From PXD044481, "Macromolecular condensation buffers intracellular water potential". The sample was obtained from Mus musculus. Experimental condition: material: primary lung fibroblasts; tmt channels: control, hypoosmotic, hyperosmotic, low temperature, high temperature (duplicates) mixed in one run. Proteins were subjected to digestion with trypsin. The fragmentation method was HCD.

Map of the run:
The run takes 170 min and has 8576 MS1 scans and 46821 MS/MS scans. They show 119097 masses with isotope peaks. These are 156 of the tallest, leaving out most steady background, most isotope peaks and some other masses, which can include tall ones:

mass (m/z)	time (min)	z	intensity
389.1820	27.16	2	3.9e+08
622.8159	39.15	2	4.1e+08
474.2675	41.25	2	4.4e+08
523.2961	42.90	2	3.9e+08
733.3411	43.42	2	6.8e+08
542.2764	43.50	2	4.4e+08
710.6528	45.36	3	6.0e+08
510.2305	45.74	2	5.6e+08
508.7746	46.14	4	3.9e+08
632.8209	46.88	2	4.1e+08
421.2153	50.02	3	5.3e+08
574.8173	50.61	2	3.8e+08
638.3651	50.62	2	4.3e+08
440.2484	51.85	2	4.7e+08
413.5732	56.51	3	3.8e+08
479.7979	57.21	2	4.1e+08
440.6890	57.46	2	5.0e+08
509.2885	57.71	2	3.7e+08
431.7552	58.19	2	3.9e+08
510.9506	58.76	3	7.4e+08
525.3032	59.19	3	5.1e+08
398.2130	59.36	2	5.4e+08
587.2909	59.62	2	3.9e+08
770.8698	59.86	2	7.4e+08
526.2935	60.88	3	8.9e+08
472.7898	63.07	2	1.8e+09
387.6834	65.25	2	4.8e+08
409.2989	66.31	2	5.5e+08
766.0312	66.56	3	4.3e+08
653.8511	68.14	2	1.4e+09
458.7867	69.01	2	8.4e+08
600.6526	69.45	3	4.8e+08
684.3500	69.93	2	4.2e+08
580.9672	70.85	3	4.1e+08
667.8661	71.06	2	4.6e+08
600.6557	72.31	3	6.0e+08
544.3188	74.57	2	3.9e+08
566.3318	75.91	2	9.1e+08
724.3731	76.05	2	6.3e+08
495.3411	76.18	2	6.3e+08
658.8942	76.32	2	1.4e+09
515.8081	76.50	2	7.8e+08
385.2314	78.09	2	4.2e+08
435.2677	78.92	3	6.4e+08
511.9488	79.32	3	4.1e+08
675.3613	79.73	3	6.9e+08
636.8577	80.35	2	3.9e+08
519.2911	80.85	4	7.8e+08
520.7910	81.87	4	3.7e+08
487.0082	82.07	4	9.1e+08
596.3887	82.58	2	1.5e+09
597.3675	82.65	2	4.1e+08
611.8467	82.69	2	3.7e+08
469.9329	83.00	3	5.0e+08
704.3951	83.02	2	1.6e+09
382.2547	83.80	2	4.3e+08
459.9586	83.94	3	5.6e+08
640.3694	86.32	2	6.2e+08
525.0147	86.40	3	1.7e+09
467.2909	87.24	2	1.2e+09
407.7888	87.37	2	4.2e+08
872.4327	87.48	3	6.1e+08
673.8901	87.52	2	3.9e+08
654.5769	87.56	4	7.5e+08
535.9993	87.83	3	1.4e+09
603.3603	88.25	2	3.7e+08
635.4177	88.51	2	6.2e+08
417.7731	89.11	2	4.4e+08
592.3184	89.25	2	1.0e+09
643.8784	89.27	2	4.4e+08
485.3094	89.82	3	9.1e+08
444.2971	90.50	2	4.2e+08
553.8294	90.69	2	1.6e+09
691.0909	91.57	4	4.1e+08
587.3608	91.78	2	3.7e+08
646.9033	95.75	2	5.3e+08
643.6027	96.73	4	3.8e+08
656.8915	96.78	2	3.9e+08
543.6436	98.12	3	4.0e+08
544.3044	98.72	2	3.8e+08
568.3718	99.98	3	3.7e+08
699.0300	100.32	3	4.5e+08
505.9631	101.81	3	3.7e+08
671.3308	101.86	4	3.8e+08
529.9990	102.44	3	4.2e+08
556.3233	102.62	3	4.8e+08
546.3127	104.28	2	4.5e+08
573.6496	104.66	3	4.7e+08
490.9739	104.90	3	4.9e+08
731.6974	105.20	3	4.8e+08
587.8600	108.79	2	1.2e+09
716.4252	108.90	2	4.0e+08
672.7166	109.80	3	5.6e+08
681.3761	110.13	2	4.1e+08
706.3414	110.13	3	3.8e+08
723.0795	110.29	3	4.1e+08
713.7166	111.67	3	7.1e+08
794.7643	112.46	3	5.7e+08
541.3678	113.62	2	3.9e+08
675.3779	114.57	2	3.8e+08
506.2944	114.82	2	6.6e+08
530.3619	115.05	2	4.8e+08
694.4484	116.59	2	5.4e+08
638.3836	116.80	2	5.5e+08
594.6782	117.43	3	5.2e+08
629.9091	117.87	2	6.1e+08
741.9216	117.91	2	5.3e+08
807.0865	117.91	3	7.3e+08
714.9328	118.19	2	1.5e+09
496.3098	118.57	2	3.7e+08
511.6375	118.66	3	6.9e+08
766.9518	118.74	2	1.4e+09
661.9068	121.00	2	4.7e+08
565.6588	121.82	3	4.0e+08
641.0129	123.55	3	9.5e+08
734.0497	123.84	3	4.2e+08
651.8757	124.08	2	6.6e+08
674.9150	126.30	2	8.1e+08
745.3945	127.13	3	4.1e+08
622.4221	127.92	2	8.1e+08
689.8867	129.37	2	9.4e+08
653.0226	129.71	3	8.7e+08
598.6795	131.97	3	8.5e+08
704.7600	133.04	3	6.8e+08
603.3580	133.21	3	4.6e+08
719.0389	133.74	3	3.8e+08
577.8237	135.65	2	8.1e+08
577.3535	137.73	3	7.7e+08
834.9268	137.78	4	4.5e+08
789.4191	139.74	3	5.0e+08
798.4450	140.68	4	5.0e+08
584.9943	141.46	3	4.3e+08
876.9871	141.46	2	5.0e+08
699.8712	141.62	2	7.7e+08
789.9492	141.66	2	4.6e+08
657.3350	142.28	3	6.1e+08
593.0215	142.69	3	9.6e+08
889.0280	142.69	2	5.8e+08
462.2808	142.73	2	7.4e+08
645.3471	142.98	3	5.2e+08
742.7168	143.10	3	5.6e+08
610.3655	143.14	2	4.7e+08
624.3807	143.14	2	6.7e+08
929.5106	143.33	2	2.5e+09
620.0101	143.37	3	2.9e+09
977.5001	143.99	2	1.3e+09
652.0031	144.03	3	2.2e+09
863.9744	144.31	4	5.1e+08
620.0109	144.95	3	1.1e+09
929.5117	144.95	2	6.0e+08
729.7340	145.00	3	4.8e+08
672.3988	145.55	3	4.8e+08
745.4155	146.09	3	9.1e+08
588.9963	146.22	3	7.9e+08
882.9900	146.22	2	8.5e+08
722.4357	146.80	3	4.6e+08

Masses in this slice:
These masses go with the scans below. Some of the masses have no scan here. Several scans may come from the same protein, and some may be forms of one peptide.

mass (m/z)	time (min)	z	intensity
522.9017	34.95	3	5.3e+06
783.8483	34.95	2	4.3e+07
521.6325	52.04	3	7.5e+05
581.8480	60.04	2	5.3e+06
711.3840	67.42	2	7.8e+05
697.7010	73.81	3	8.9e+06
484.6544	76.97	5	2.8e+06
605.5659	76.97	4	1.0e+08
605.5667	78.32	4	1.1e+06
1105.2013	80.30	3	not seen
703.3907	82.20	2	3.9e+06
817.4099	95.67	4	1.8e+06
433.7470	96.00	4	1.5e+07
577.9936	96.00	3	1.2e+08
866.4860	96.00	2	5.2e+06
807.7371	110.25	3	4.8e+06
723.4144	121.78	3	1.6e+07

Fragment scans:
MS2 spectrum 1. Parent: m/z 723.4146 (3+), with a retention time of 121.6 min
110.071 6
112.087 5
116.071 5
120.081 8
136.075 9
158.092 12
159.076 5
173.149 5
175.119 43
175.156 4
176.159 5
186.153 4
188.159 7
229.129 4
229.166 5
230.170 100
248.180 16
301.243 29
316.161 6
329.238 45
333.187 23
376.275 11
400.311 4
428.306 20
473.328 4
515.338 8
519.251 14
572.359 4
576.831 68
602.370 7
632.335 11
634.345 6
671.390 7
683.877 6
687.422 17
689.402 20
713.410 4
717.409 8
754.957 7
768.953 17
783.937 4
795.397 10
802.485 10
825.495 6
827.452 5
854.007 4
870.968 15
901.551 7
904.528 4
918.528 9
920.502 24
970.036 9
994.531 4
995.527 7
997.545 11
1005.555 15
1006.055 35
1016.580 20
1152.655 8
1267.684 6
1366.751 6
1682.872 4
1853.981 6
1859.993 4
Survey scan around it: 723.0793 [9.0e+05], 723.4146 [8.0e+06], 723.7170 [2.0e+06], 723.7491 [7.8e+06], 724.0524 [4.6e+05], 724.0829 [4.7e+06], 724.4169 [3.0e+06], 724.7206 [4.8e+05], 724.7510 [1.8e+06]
Ranked matches:
- (+229.16)-VVSSSIVDK(+229.16)YIGESAR (almost certain)
Source protein: 26S proteasome regulatory subunit 10B (Psmc6, P62334)
Assigned peaks:
112.087,imm. R-NH3
136.075,imm. Y
158.092,y1-NH3
159.076,SA internal
175.119,y1
229.129,y2-NH3
230.170,intact tag
301.243,a1
316.161,y3-NH3
329.238,b1
333.187,y3
400.311,a2
428.306,b2
515.338,b3
519.251,y5
572.359,VDK(+229.16) internal
576.831,y8^2
602.370,b4
632.335,y6
634.345,y9^2
671.390,b5-H2O
683.877,y10^2
687.422,b9^2
689.402,b5
717.409,precursor-H2O^3
768.953,b10^2
783.937,y12^2
795.397,y7
802.485,b6
825.495,b11^2
827.452,y13^2
854.007,b12^2
870.968,y14^2
901.551,b7
918.528,b13^2
920.502,y15^2
1016.580,b8
1152.655,y8
1267.684,y9
1366.751,y10

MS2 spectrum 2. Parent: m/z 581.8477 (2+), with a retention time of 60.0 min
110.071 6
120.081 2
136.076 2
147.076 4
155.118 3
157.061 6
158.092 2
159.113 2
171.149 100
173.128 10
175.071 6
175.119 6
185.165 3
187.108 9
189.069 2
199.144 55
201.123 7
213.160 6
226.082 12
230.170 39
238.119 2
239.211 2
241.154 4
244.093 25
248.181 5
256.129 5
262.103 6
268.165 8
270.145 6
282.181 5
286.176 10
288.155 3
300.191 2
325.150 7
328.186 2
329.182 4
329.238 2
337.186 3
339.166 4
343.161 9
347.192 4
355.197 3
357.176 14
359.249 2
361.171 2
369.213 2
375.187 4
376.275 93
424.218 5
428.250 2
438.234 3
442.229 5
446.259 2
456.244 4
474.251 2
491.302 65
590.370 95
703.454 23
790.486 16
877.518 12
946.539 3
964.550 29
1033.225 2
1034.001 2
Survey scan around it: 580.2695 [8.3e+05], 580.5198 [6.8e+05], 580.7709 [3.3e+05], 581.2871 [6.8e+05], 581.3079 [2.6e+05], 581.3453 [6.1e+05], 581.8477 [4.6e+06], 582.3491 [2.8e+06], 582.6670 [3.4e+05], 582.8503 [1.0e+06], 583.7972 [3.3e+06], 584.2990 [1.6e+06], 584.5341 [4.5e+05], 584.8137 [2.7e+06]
Ranked matches:
- VVSSSIVDK(+229.16) (almost certain)
Source protein: 26S proteasome regulatory subunit 10B (Psmc6, P62334)
Assigned peaks:
147.076,SS-CO internal
157.061,SS-H2O internal
159.113,VS-CO internal
171.149,a2
173.128,SI-CO internal
175.071,SS internal
185.165,IV-CO internal
187.108,VS internal
199.144,b2
201.123,SI internal
213.160,IV internal
230.170,intact tag
244.093,SSS-H2O internal
262.103,SSS internal
268.165,b3-H2O
270.145,SSI-H2O internal
282.181,SIV-H2O internal
286.176,b3
288.155,SSI internal
300.191,SIV internal
328.186,IVD internal
355.197,b4-H2O
359.249,y1-NH3
361.171,VSSS internal
375.187,SSSI internal
376.275,y1
442.229,b5-H2O
491.302,y2
590.370,y3
703.454,y4
790.486,y5
877.518,y6
946.539,y7-H2O
964.550,y7

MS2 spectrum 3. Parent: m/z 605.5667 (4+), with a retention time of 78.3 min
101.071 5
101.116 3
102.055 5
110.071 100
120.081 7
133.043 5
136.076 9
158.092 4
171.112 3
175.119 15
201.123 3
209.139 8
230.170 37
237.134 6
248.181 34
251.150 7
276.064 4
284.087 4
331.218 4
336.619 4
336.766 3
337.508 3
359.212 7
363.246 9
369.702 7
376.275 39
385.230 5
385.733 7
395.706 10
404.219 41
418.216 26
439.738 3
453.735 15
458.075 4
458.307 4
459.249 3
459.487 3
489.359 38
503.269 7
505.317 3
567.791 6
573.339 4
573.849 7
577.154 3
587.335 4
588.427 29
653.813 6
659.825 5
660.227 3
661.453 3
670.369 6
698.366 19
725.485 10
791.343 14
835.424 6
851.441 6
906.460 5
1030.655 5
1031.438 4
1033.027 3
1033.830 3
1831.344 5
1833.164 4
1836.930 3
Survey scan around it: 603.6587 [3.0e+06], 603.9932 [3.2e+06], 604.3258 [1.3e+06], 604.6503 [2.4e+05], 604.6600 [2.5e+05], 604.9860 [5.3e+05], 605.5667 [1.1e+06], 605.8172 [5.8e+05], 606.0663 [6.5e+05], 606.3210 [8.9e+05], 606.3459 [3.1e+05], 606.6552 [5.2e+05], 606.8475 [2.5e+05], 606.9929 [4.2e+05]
Ranked matches:
- (+229.16)-QQTQ(-17.03)HAVEGDC(+57.02)DIHVLK(+229.16) (more likely than not)
Source protein: Alpha-2-HS-glycoprotein (AHSG, P12763, Bos taurus), a common contaminant, if the peptide is right
Assigned peaks:
101.071,imm. Q
102.055,imm. E
110.071,imm. H
133.043,imm. C(cam)
171.112,AV internal
209.139,HV-CO internal
230.170,intact tag
237.134,HV internal
251.150,IH internal
276.064,DC(+57.02) internal
363.246,y4^2
376.275,y1
418.216,b5^2
453.735,b6^2
489.359,y2
503.269,b7^2
567.791,b8^2
587.335,b3
588.427,y3
653.813,b10^2
670.369,a4
698.366,b4
725.485,y4
791.343,b12^2
835.424,b5
906.460,b6

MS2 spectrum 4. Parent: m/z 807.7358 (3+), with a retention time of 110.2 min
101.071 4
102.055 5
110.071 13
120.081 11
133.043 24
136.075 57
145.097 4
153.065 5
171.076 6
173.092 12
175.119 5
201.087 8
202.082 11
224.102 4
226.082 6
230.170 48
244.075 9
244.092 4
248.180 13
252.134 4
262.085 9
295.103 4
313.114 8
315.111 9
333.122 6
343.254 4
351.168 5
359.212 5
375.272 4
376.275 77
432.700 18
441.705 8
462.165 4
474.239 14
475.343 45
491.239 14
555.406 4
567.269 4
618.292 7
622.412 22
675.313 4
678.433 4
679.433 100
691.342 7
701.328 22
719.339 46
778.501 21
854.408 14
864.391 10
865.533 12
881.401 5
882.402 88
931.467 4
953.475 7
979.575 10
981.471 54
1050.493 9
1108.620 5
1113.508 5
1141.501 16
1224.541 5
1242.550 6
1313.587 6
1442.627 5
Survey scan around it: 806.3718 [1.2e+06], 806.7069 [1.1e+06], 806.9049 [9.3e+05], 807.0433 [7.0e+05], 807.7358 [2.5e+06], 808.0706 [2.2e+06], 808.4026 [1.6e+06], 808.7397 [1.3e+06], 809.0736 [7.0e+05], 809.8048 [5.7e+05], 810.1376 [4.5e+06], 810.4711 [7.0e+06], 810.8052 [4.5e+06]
Ranked matches:
- (+229.16)-EDSGTYVC(+57.02)TAENSVGFVK(+229.16) (almost certain)
Source protein: Hemicentin-1 (Hmcn1, D3YXG0)
Assigned peaks:
102.055,imm. E
120.081,imm. F
133.043,imm. C(cam)
136.075,imm. Y
145.097,TA-CO internal
173.092,TA internal
201.087,AE internal
202.082,NS internal
226.082,EN-H2O internal
230.170,intact tag
244.075,C(+57.02)T-H2O internal
244.092,EN internal
262.085,C(+57.02)T internal
315.111,C(+57.02)TA-H2O internal
333.122,C(+57.02)TA internal
359.212,b1
376.275,y1
462.165,C(+57.02)TAE internal
474.239,b2
475.343,y2
618.292,b4
622.412,y3
679.433,y4
691.342,a5
701.328,b5-H2O
719.339,b5
778.501,y5
854.408,a6
864.391,b6-H2O
865.533,y6
882.402,b6
953.475,a7
979.575,y7
981.471,b7
1108.620,y8
1113.508,a8
1141.501,b8
1224.541,b9-H2O
1242.550,b9
1313.587,b10
1442.627,b11

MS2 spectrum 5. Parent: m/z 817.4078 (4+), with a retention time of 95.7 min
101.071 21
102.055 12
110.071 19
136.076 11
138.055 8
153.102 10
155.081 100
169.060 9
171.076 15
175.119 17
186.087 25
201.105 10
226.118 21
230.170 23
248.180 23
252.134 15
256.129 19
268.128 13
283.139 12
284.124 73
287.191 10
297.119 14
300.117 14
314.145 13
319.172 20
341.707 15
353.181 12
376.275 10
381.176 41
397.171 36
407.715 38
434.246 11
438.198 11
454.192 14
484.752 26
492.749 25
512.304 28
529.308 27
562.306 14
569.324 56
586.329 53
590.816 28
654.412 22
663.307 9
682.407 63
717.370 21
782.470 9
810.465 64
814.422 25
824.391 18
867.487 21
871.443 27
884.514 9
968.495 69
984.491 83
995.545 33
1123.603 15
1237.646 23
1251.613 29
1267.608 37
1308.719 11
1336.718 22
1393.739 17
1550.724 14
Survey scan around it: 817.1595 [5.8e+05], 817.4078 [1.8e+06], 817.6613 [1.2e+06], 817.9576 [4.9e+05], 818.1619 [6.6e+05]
Ranked matches:
- (+229.16)-GPQGLQGQQGGVGPAGPPGEPGEP(+15.99)GPMGPIGSR via the M+1 peak (about even)
- (+229.16)-GPQGLQGQQGGVGPAGPPGEP(+15.99)GEPGPMGPIGSR via the M+1 peak (about even)
- (+229.16)-GPQGLQGQQGGVGPAGPP(+15.99)GEPGEPGPMGPIGSR via the M+1 peak (less likely)
Localization is not certain.
Source protein: Collagen alpha-2(V) chain (Col5a2, Q3U962)
Assigned peaks (best match):
101.071,imm. Q
102.055,imm. E
155.081,GP internal
171.076,P(+15.99)G internal
175.119,y1
186.087,QG internal
226.118,PQ internal
230.170,intact tag
252.134,GPP internal
268.128,P(+15.99)GP internal
283.139,PQG internal
284.124,PGE internal
287.191,b1
300.117,GEP(+15.99) internal
314.145,QGQ internal
319.172,y3
381.176,PPGE internal
397.171,PGEP(+15.99) internal
407.715,y8^2
438.198,PGEPG internal
454.192,PGEP(+15.99)G internal
492.749,y10^2
512.304,b3
529.308,y5
569.324,b4
586.329,y6
654.412,a5
682.407,b5
717.370,y7
782.470,a6
810.465,b6
814.422,y8
824.391,y17^2
867.487,b7
871.443,y9
984.491,y10
995.545,b8
1123.603,b9
1237.646,b11
1267.608,y13
1308.719,a12
1336.718,b12
1393.739,b13
1550.724,y16

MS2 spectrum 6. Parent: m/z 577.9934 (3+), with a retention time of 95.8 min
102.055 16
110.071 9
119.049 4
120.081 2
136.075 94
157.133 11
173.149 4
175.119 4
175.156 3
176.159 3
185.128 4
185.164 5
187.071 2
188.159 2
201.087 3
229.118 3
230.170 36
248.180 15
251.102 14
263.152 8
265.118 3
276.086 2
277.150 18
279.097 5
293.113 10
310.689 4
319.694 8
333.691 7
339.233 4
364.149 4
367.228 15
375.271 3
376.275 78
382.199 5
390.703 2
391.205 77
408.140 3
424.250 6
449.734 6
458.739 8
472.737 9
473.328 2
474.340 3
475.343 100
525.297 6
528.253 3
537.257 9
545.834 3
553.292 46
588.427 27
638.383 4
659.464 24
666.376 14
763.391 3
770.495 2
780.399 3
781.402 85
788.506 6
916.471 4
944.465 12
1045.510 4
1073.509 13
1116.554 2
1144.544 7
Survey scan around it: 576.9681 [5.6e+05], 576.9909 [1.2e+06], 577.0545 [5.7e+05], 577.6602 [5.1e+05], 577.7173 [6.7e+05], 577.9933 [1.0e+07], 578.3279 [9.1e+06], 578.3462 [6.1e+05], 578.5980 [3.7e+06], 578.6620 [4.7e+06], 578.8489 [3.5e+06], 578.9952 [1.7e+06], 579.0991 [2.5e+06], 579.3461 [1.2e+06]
Ranked matches:
- (+229.16)-HGEIDYEAIVK(+229.16) (almost certain)
Source protein: 26S proteasome regulatory subunit 10B (Psmc6, P62334)
Assigned peaks:
102.055,imm. E
110.071,imm. H
136.075,imm. Y
157.133,AI-CO internal
185.128,AI internal
187.071,GE internal
201.087,EA internal
229.118,ID internal
230.170,intact tag
251.102,DY-CO internal
265.118,YE-CO internal
277.150,b3^2
279.097,DY internal
293.113,YE internal
333.691,b4^2
339.233,a1
364.149,YEA internal
367.228,b1
376.275,y1
382.199,b5-H2O^2
391.205,b5^2
408.140,DYE internal
424.250,b2
472.737,b6^2
475.343,y2
525.297,a3
528.253,b7-H2O^2
537.257,b7^2
553.292,b3
588.427,y3
638.383,a4
659.464,y4
666.376,b4
763.391,b5-H2O
770.495,y5-H2O
781.402,b5
788.506,y5
916.471,a6
944.465,b6
1045.510,a7
1073.509,b7
1116.554,a8
1144.544,b8

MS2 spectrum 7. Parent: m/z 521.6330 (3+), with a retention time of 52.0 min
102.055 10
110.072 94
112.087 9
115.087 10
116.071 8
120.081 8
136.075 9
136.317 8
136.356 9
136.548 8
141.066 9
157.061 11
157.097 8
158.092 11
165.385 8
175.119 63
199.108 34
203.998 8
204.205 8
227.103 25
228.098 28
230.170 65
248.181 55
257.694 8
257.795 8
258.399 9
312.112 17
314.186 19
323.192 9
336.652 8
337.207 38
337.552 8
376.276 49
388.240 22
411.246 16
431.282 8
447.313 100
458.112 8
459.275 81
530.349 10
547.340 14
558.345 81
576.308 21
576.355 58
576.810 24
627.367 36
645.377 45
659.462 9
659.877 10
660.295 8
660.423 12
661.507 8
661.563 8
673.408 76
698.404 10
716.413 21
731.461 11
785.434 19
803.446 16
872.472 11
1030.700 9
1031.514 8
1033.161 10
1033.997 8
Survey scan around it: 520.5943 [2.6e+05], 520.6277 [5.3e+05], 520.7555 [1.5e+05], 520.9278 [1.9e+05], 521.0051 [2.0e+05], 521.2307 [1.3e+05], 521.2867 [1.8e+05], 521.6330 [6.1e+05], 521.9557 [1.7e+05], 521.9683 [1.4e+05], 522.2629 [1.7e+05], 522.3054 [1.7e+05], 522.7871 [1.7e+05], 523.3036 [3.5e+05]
Ranked matches:
- (+229.16)-SAAVSASSPEAK(+229.16) (almost certain)
Source protein: DNA mismatch repair protein Msh6 (Msh6, P54276)
Assigned peaks:
102.055,imm. E
199.108,PE-CO internal
227.103,PE internal
230.170,intact tag
337.207,y4^2
376.276,y1
388.240,b2
431.282,a3
447.313,y2
459.275,b3
530.349,a4
558.345,b4
576.355,y3
627.367,b5-H2O
645.377,b5
673.408,y4
698.404,b6-H2O
716.413,b6
785.434,b7-H2O
803.446,b7
872.472,b8-H2O

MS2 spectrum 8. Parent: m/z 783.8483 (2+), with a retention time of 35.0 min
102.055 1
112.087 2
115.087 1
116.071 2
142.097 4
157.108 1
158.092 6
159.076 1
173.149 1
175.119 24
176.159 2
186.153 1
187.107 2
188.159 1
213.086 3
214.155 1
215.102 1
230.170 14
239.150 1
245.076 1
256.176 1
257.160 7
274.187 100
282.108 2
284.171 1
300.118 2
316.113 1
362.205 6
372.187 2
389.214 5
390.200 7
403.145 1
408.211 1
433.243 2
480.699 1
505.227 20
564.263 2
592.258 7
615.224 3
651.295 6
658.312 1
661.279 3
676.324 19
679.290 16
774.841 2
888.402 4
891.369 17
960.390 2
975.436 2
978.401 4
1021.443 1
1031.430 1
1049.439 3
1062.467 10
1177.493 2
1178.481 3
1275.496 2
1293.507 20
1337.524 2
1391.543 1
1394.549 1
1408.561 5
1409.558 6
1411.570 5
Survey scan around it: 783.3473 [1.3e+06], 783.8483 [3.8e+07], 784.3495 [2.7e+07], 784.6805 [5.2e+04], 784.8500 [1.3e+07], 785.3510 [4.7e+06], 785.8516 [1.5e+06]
Ranked matches:
- (+229.16)-C(+57.02)DSSPDSAEDVR (almost certain)
Source protein: Alpha-2-HS-glycoprotein (AHSG, P12763, Bos taurus), a common contaminant
Assigned peaks:
102.055,imm. E
112.087,imm. R-NH3
157.108,y1-H2O
158.092,y1-NH3
159.076,SA internal
175.119,y1
187.107,DV-CO internal
213.086,PD internal
215.102,DV internal
230.170,intact tag
245.076,ED internal
256.176,y2-H2O
257.160,y2-NH3
274.187,y2
282.108,SPD-H2O internal
300.118,SPD internal
316.113,AED internal
362.205,a1
372.187,y3-NH3
389.214,y3
390.200,b1
403.145,DSAE internal
505.227,b2
564.263,a3
592.258,b3
615.224,PDSAED internal
651.295,a4
658.312,y6-H2O
661.279,b4-H2O
676.324,y6
679.290,b4
774.841,precursor-H2O^2
888.402,y8
891.369,b6
960.390,b7-H2O
975.436,y9
978.401,b7
1021.443,a8
1031.430,b8-H2O
1049.439,b8
1062.467,y10
1177.493,y11
1178.481,b9
1275.496,b10-H2O
1293.507,b10

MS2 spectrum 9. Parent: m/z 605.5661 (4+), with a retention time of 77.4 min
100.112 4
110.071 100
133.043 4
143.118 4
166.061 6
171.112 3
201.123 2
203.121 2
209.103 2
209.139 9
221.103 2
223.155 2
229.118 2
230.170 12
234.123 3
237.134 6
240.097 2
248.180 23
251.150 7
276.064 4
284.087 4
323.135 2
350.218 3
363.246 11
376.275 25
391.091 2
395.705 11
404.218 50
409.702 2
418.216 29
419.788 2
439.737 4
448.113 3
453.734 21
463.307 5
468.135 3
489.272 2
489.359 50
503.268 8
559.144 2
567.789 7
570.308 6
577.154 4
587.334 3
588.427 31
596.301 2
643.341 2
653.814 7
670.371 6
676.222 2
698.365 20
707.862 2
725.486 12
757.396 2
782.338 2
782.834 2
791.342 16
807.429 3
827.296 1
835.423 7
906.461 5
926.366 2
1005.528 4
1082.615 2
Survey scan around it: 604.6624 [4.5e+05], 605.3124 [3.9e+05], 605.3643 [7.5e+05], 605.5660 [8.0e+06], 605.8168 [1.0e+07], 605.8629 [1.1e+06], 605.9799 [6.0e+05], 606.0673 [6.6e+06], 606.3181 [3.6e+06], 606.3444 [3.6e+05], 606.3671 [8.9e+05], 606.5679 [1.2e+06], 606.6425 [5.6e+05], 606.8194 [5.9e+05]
Ranked matches:
- (+229.16)-QQTQ(-17.03)HAVEGDC(+57.02)DIHVLK(+229.16) (about even)
- (+229.16)-Q(-17.03)QTQHAVEGDC(+57.02)DIHVLK(+229.16) (less likely)
- (+229.16)-QQ(-17.03)TQHAVEGDC(+57.02)DIHVLK(+229.16) (less likely)
Localization is not certain.
Source protein: Alpha-2-HS-glycoprotein (AHSG, P12763, Bos taurus), a common contaminant, if the peptide is right
Assigned peaks (best match):
110.071,imm. H
133.043,imm. C(cam)
143.118,AV-CO internal
171.112,AV internal
201.123,VE-CO internal
209.103,HA internal
209.139,HV-CO internal
223.155,IH-CO internal
229.118,VE internal
230.170,intact tag
237.134,HV internal
251.150,IH internal
276.064,DC(+57.02) internal
350.218,IHV internal
363.246,y4^2
376.275,y1
391.091,DC(+57.02)D internal
409.702,b5-NH3^2
418.216,b5^2
419.788,y5^2
448.113,GDC(+57.02)D internal
453.734,b6^2
489.359,y2
503.268,b7^2
567.789,b8^2
570.308,b3-NH3
587.334,b3
588.427,y3
596.301,b9^2
643.341,y9^2
653.814,b10^2
670.371,a4
698.365,b4
707.862,y10^2
725.486,y4
757.396,y11^2
782.338,b12-H2O^2
782.834,b12-NH3^2
791.342,b12^2
807.429,a5
835.423,b5
906.461,b6
1005.528,b7

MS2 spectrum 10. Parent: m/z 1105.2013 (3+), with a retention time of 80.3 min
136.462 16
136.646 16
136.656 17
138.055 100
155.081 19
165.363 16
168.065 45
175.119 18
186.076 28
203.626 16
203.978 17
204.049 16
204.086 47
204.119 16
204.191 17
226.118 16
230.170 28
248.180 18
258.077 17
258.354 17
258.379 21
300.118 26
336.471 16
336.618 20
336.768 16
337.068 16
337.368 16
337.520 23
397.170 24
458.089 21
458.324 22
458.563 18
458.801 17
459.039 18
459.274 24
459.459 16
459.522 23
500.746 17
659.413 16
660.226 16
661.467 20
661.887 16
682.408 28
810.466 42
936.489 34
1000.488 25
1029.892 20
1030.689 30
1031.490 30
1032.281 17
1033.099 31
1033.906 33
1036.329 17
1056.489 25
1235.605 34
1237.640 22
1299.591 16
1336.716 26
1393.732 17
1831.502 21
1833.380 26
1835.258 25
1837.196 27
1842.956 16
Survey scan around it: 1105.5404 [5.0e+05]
Ranked matches: unknown

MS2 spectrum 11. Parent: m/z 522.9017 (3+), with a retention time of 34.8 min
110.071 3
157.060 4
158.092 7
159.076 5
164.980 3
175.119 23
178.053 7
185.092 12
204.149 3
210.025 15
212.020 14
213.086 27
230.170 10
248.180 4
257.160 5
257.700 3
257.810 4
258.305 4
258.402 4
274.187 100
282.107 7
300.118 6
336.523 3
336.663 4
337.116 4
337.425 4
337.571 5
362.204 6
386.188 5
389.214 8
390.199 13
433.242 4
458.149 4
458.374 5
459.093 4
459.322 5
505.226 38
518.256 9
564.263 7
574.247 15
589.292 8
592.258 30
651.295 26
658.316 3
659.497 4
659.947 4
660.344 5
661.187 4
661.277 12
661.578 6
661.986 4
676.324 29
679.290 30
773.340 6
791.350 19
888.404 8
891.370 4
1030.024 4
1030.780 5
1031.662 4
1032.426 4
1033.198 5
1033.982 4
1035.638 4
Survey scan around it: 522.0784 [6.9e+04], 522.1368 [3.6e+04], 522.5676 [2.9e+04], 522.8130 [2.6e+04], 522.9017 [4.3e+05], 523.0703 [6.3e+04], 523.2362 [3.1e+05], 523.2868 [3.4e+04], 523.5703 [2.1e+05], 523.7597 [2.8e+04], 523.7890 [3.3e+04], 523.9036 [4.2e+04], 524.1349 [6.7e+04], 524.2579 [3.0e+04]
Same neutral mass as scan 8, at another charge and at about the same time. Recurring here: that scan's b3, b4, b6, y1, y2, y3, y6 and y8.
Ranked matches:
- (+229.16)-C(+57.02)DSSPDSAEDVR (almost certain)
Source protein: Alpha-2-HS-glycoprotein (AHSG, P12763, Bos taurus), a common contaminant
Assigned peaks:
158.092,y1-NH3
159.076,SA internal
175.119,y1
185.092,SP internal
213.086,PD internal
230.170,intact tag
257.160,y2-NH3
274.187,y2
282.107,SPD-H2O internal
300.118,SPD internal
362.204,a1
389.214,y3
390.199,b1
505.226,b2
518.256,y4
564.263,a3
574.247,b3-H2O
589.292,y5
592.258,b3
651.295,a4
658.316,y6-H2O
661.277,b4-H2O
676.324,y6
679.290,b4
773.340,y7-H2O
791.350,y7
888.404,y8
891.370,b6

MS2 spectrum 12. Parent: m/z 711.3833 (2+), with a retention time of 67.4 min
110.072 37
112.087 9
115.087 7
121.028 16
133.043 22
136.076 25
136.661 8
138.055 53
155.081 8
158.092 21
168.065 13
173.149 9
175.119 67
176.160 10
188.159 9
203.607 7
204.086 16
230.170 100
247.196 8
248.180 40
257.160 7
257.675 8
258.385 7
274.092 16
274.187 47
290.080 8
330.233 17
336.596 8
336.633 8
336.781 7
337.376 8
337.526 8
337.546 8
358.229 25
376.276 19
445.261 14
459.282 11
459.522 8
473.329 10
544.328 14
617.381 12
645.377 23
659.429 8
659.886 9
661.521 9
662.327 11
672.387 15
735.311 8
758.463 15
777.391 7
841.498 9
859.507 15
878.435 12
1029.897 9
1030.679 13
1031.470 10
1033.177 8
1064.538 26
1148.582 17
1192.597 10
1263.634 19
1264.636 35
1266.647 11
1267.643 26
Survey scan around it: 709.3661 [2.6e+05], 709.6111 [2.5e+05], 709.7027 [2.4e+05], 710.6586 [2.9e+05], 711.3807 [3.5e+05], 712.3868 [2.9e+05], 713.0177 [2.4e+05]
Ranked matches:
- (+229.16)-QSVTLTC(+57.02)EVR (almost certain)
Source protein: Hemicentin-1 (Hmcn1, D3YXG0)
Assigned peaks:
112.087,imm. R-NH3
133.043,imm. C(cam)
158.092,y1-NH3
175.119,y1
230.170,intact tag
257.160,y2-NH3
274.187,y2
330.233,a1
358.229,b1
445.261,b2
544.328,b3
617.381,a4
645.377,b4
758.463,b5
777.391,y6
841.498,b6-H2O
859.507,b6
878.435,y7
1064.538,y9
1148.582,b8

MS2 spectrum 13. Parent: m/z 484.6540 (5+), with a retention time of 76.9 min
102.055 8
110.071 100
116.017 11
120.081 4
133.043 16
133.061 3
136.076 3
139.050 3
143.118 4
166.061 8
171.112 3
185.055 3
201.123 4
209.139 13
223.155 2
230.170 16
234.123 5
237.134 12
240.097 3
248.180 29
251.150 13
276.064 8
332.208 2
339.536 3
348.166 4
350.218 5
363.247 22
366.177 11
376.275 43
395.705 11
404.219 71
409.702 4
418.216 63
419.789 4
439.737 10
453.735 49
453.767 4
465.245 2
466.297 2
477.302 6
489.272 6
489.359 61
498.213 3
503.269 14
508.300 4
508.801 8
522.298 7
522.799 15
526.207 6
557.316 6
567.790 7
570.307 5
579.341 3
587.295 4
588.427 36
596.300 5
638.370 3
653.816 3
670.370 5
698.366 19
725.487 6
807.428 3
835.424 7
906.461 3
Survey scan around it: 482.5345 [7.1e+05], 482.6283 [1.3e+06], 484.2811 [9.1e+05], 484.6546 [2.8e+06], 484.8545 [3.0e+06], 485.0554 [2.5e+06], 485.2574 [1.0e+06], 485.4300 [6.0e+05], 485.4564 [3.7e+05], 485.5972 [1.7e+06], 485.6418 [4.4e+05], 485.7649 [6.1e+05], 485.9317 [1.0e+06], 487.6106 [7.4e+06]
Ranked matches:
- (+229.16)-Q(-17.03)QTQHAVEGDC(+57.02)DIHVLK(+229.16) (less likely)
- (+229.16)-QQ(-17.03)TQHAVEGDC(+57.02)DIHVLK(+229.16) (less likely)
- (+229.16)-QQTQ(-17.03)HAVEGDC(+57.02)DIHVLK(+229.16) (less likely)
Localization is not certain.
Source protein: Alpha-2-HS-glycoprotein (AHSG, P12763, Bos taurus), a common contaminant, if the peptide is right
Assigned peaks (best match):
102.055,imm. E
110.071,imm. H
133.043,imm. C(cam)
143.118,AV-CO internal
171.112,AV internal
209.139,HV-CO internal
223.155,IH-CO internal
230.170,intact tag
237.134,HV internal
251.150,IH internal
276.064,DC(+57.02) internal
350.218,IHV internal
363.247,y4^2
366.177,DIH internal
376.275,y1
409.702,b5-NH3^2
418.216,b5^2
419.789,y5^2
453.735,b6^2
465.245,DIHV internal
477.302,y6^2
489.359,y2
503.269,b7^2
526.207,C(+57.02)DIH internal
557.316,y7^2
567.790,b8^2
570.307,b3
587.295,b9-H2O^2
588.427,y3
596.300,b9^2
653.816,b10^2
670.370,a4
698.366,b4
725.487,y4
807.428,a5
835.424,b5
906.461,b6

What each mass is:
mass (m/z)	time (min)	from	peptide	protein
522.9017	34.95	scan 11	(+229.16)-C(+57.02)DSSPDSAEDVR	AHSG of Bos taurus, a contaminant
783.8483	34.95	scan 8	(+229.16)-C(+57.02)DSSPDSAEDVR	AHSG of Bos taurus, a contaminant
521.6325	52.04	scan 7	(+229.16)-SAAVSASSPEAK(+229.16)	Msh6
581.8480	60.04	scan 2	VVSSSIVDK(+229.16)	Psmc6
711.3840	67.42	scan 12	(+229.16)-QSVTLTC(+57.02)EVR	Hmcn1
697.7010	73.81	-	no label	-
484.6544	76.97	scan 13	(+229.16)-Q(-17.03)QTQHAVEGDC(+57.02)DIHVLK(+229.16) (only a guess)	AHSG of Bos taurus, a contaminant, if the peptide is right
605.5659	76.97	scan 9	(+229.16)-QQTQ(-17.03)HAVEGDC(+57.02)DIHVLK(+229.16) (uncertain)	AHSG of Bos taurus, a contaminant, if the peptide is right
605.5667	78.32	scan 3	(+229.16)-QQTQ(-17.03)HAVEGDC(+57.02)DIHVLK(+229.16) (uncertain)	AHSG of Bos taurus, a contaminant, if the peptide is right
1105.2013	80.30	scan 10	no label	-
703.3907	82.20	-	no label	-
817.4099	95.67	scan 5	(+229.16)-GPQGLQGQQGGVGPAGPPGEPGEP(+15.99)GPMGPIGSR via the M+1 peak (site uncertain)	Col5a2
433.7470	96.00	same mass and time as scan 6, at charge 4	(+229.16)-HGEIDYEAIVK(+229.16)	Psmc6
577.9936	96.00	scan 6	(+229.16)-HGEIDYEAIVK(+229.16)	Psmc6
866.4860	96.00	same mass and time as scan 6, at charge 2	(+229.16)-HGEIDYEAIVK(+229.16)	Psmc6
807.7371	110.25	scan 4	(+229.16)-EDSGTYVC(+57.02)TAENSVGFVK(+229.16)	Hmcn1
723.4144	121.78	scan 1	(+229.16)-VVSSSIVDK(+229.16)YIGESAR	Psmc6

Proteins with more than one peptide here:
- Scans 1, 2 and 6: 3 peptides of 26S proteasome regulatory subunit 10B (Psmc6, P62334). These scans cover residues 198-213 and 323-333 of its 389 residues.
- Scans 4 and 12: 2 peptides of Hemicentin-1 (Hmcn1, D3YXG0). These scans cover residues 2494-2503 and 4320-4337 of its 5634 residues.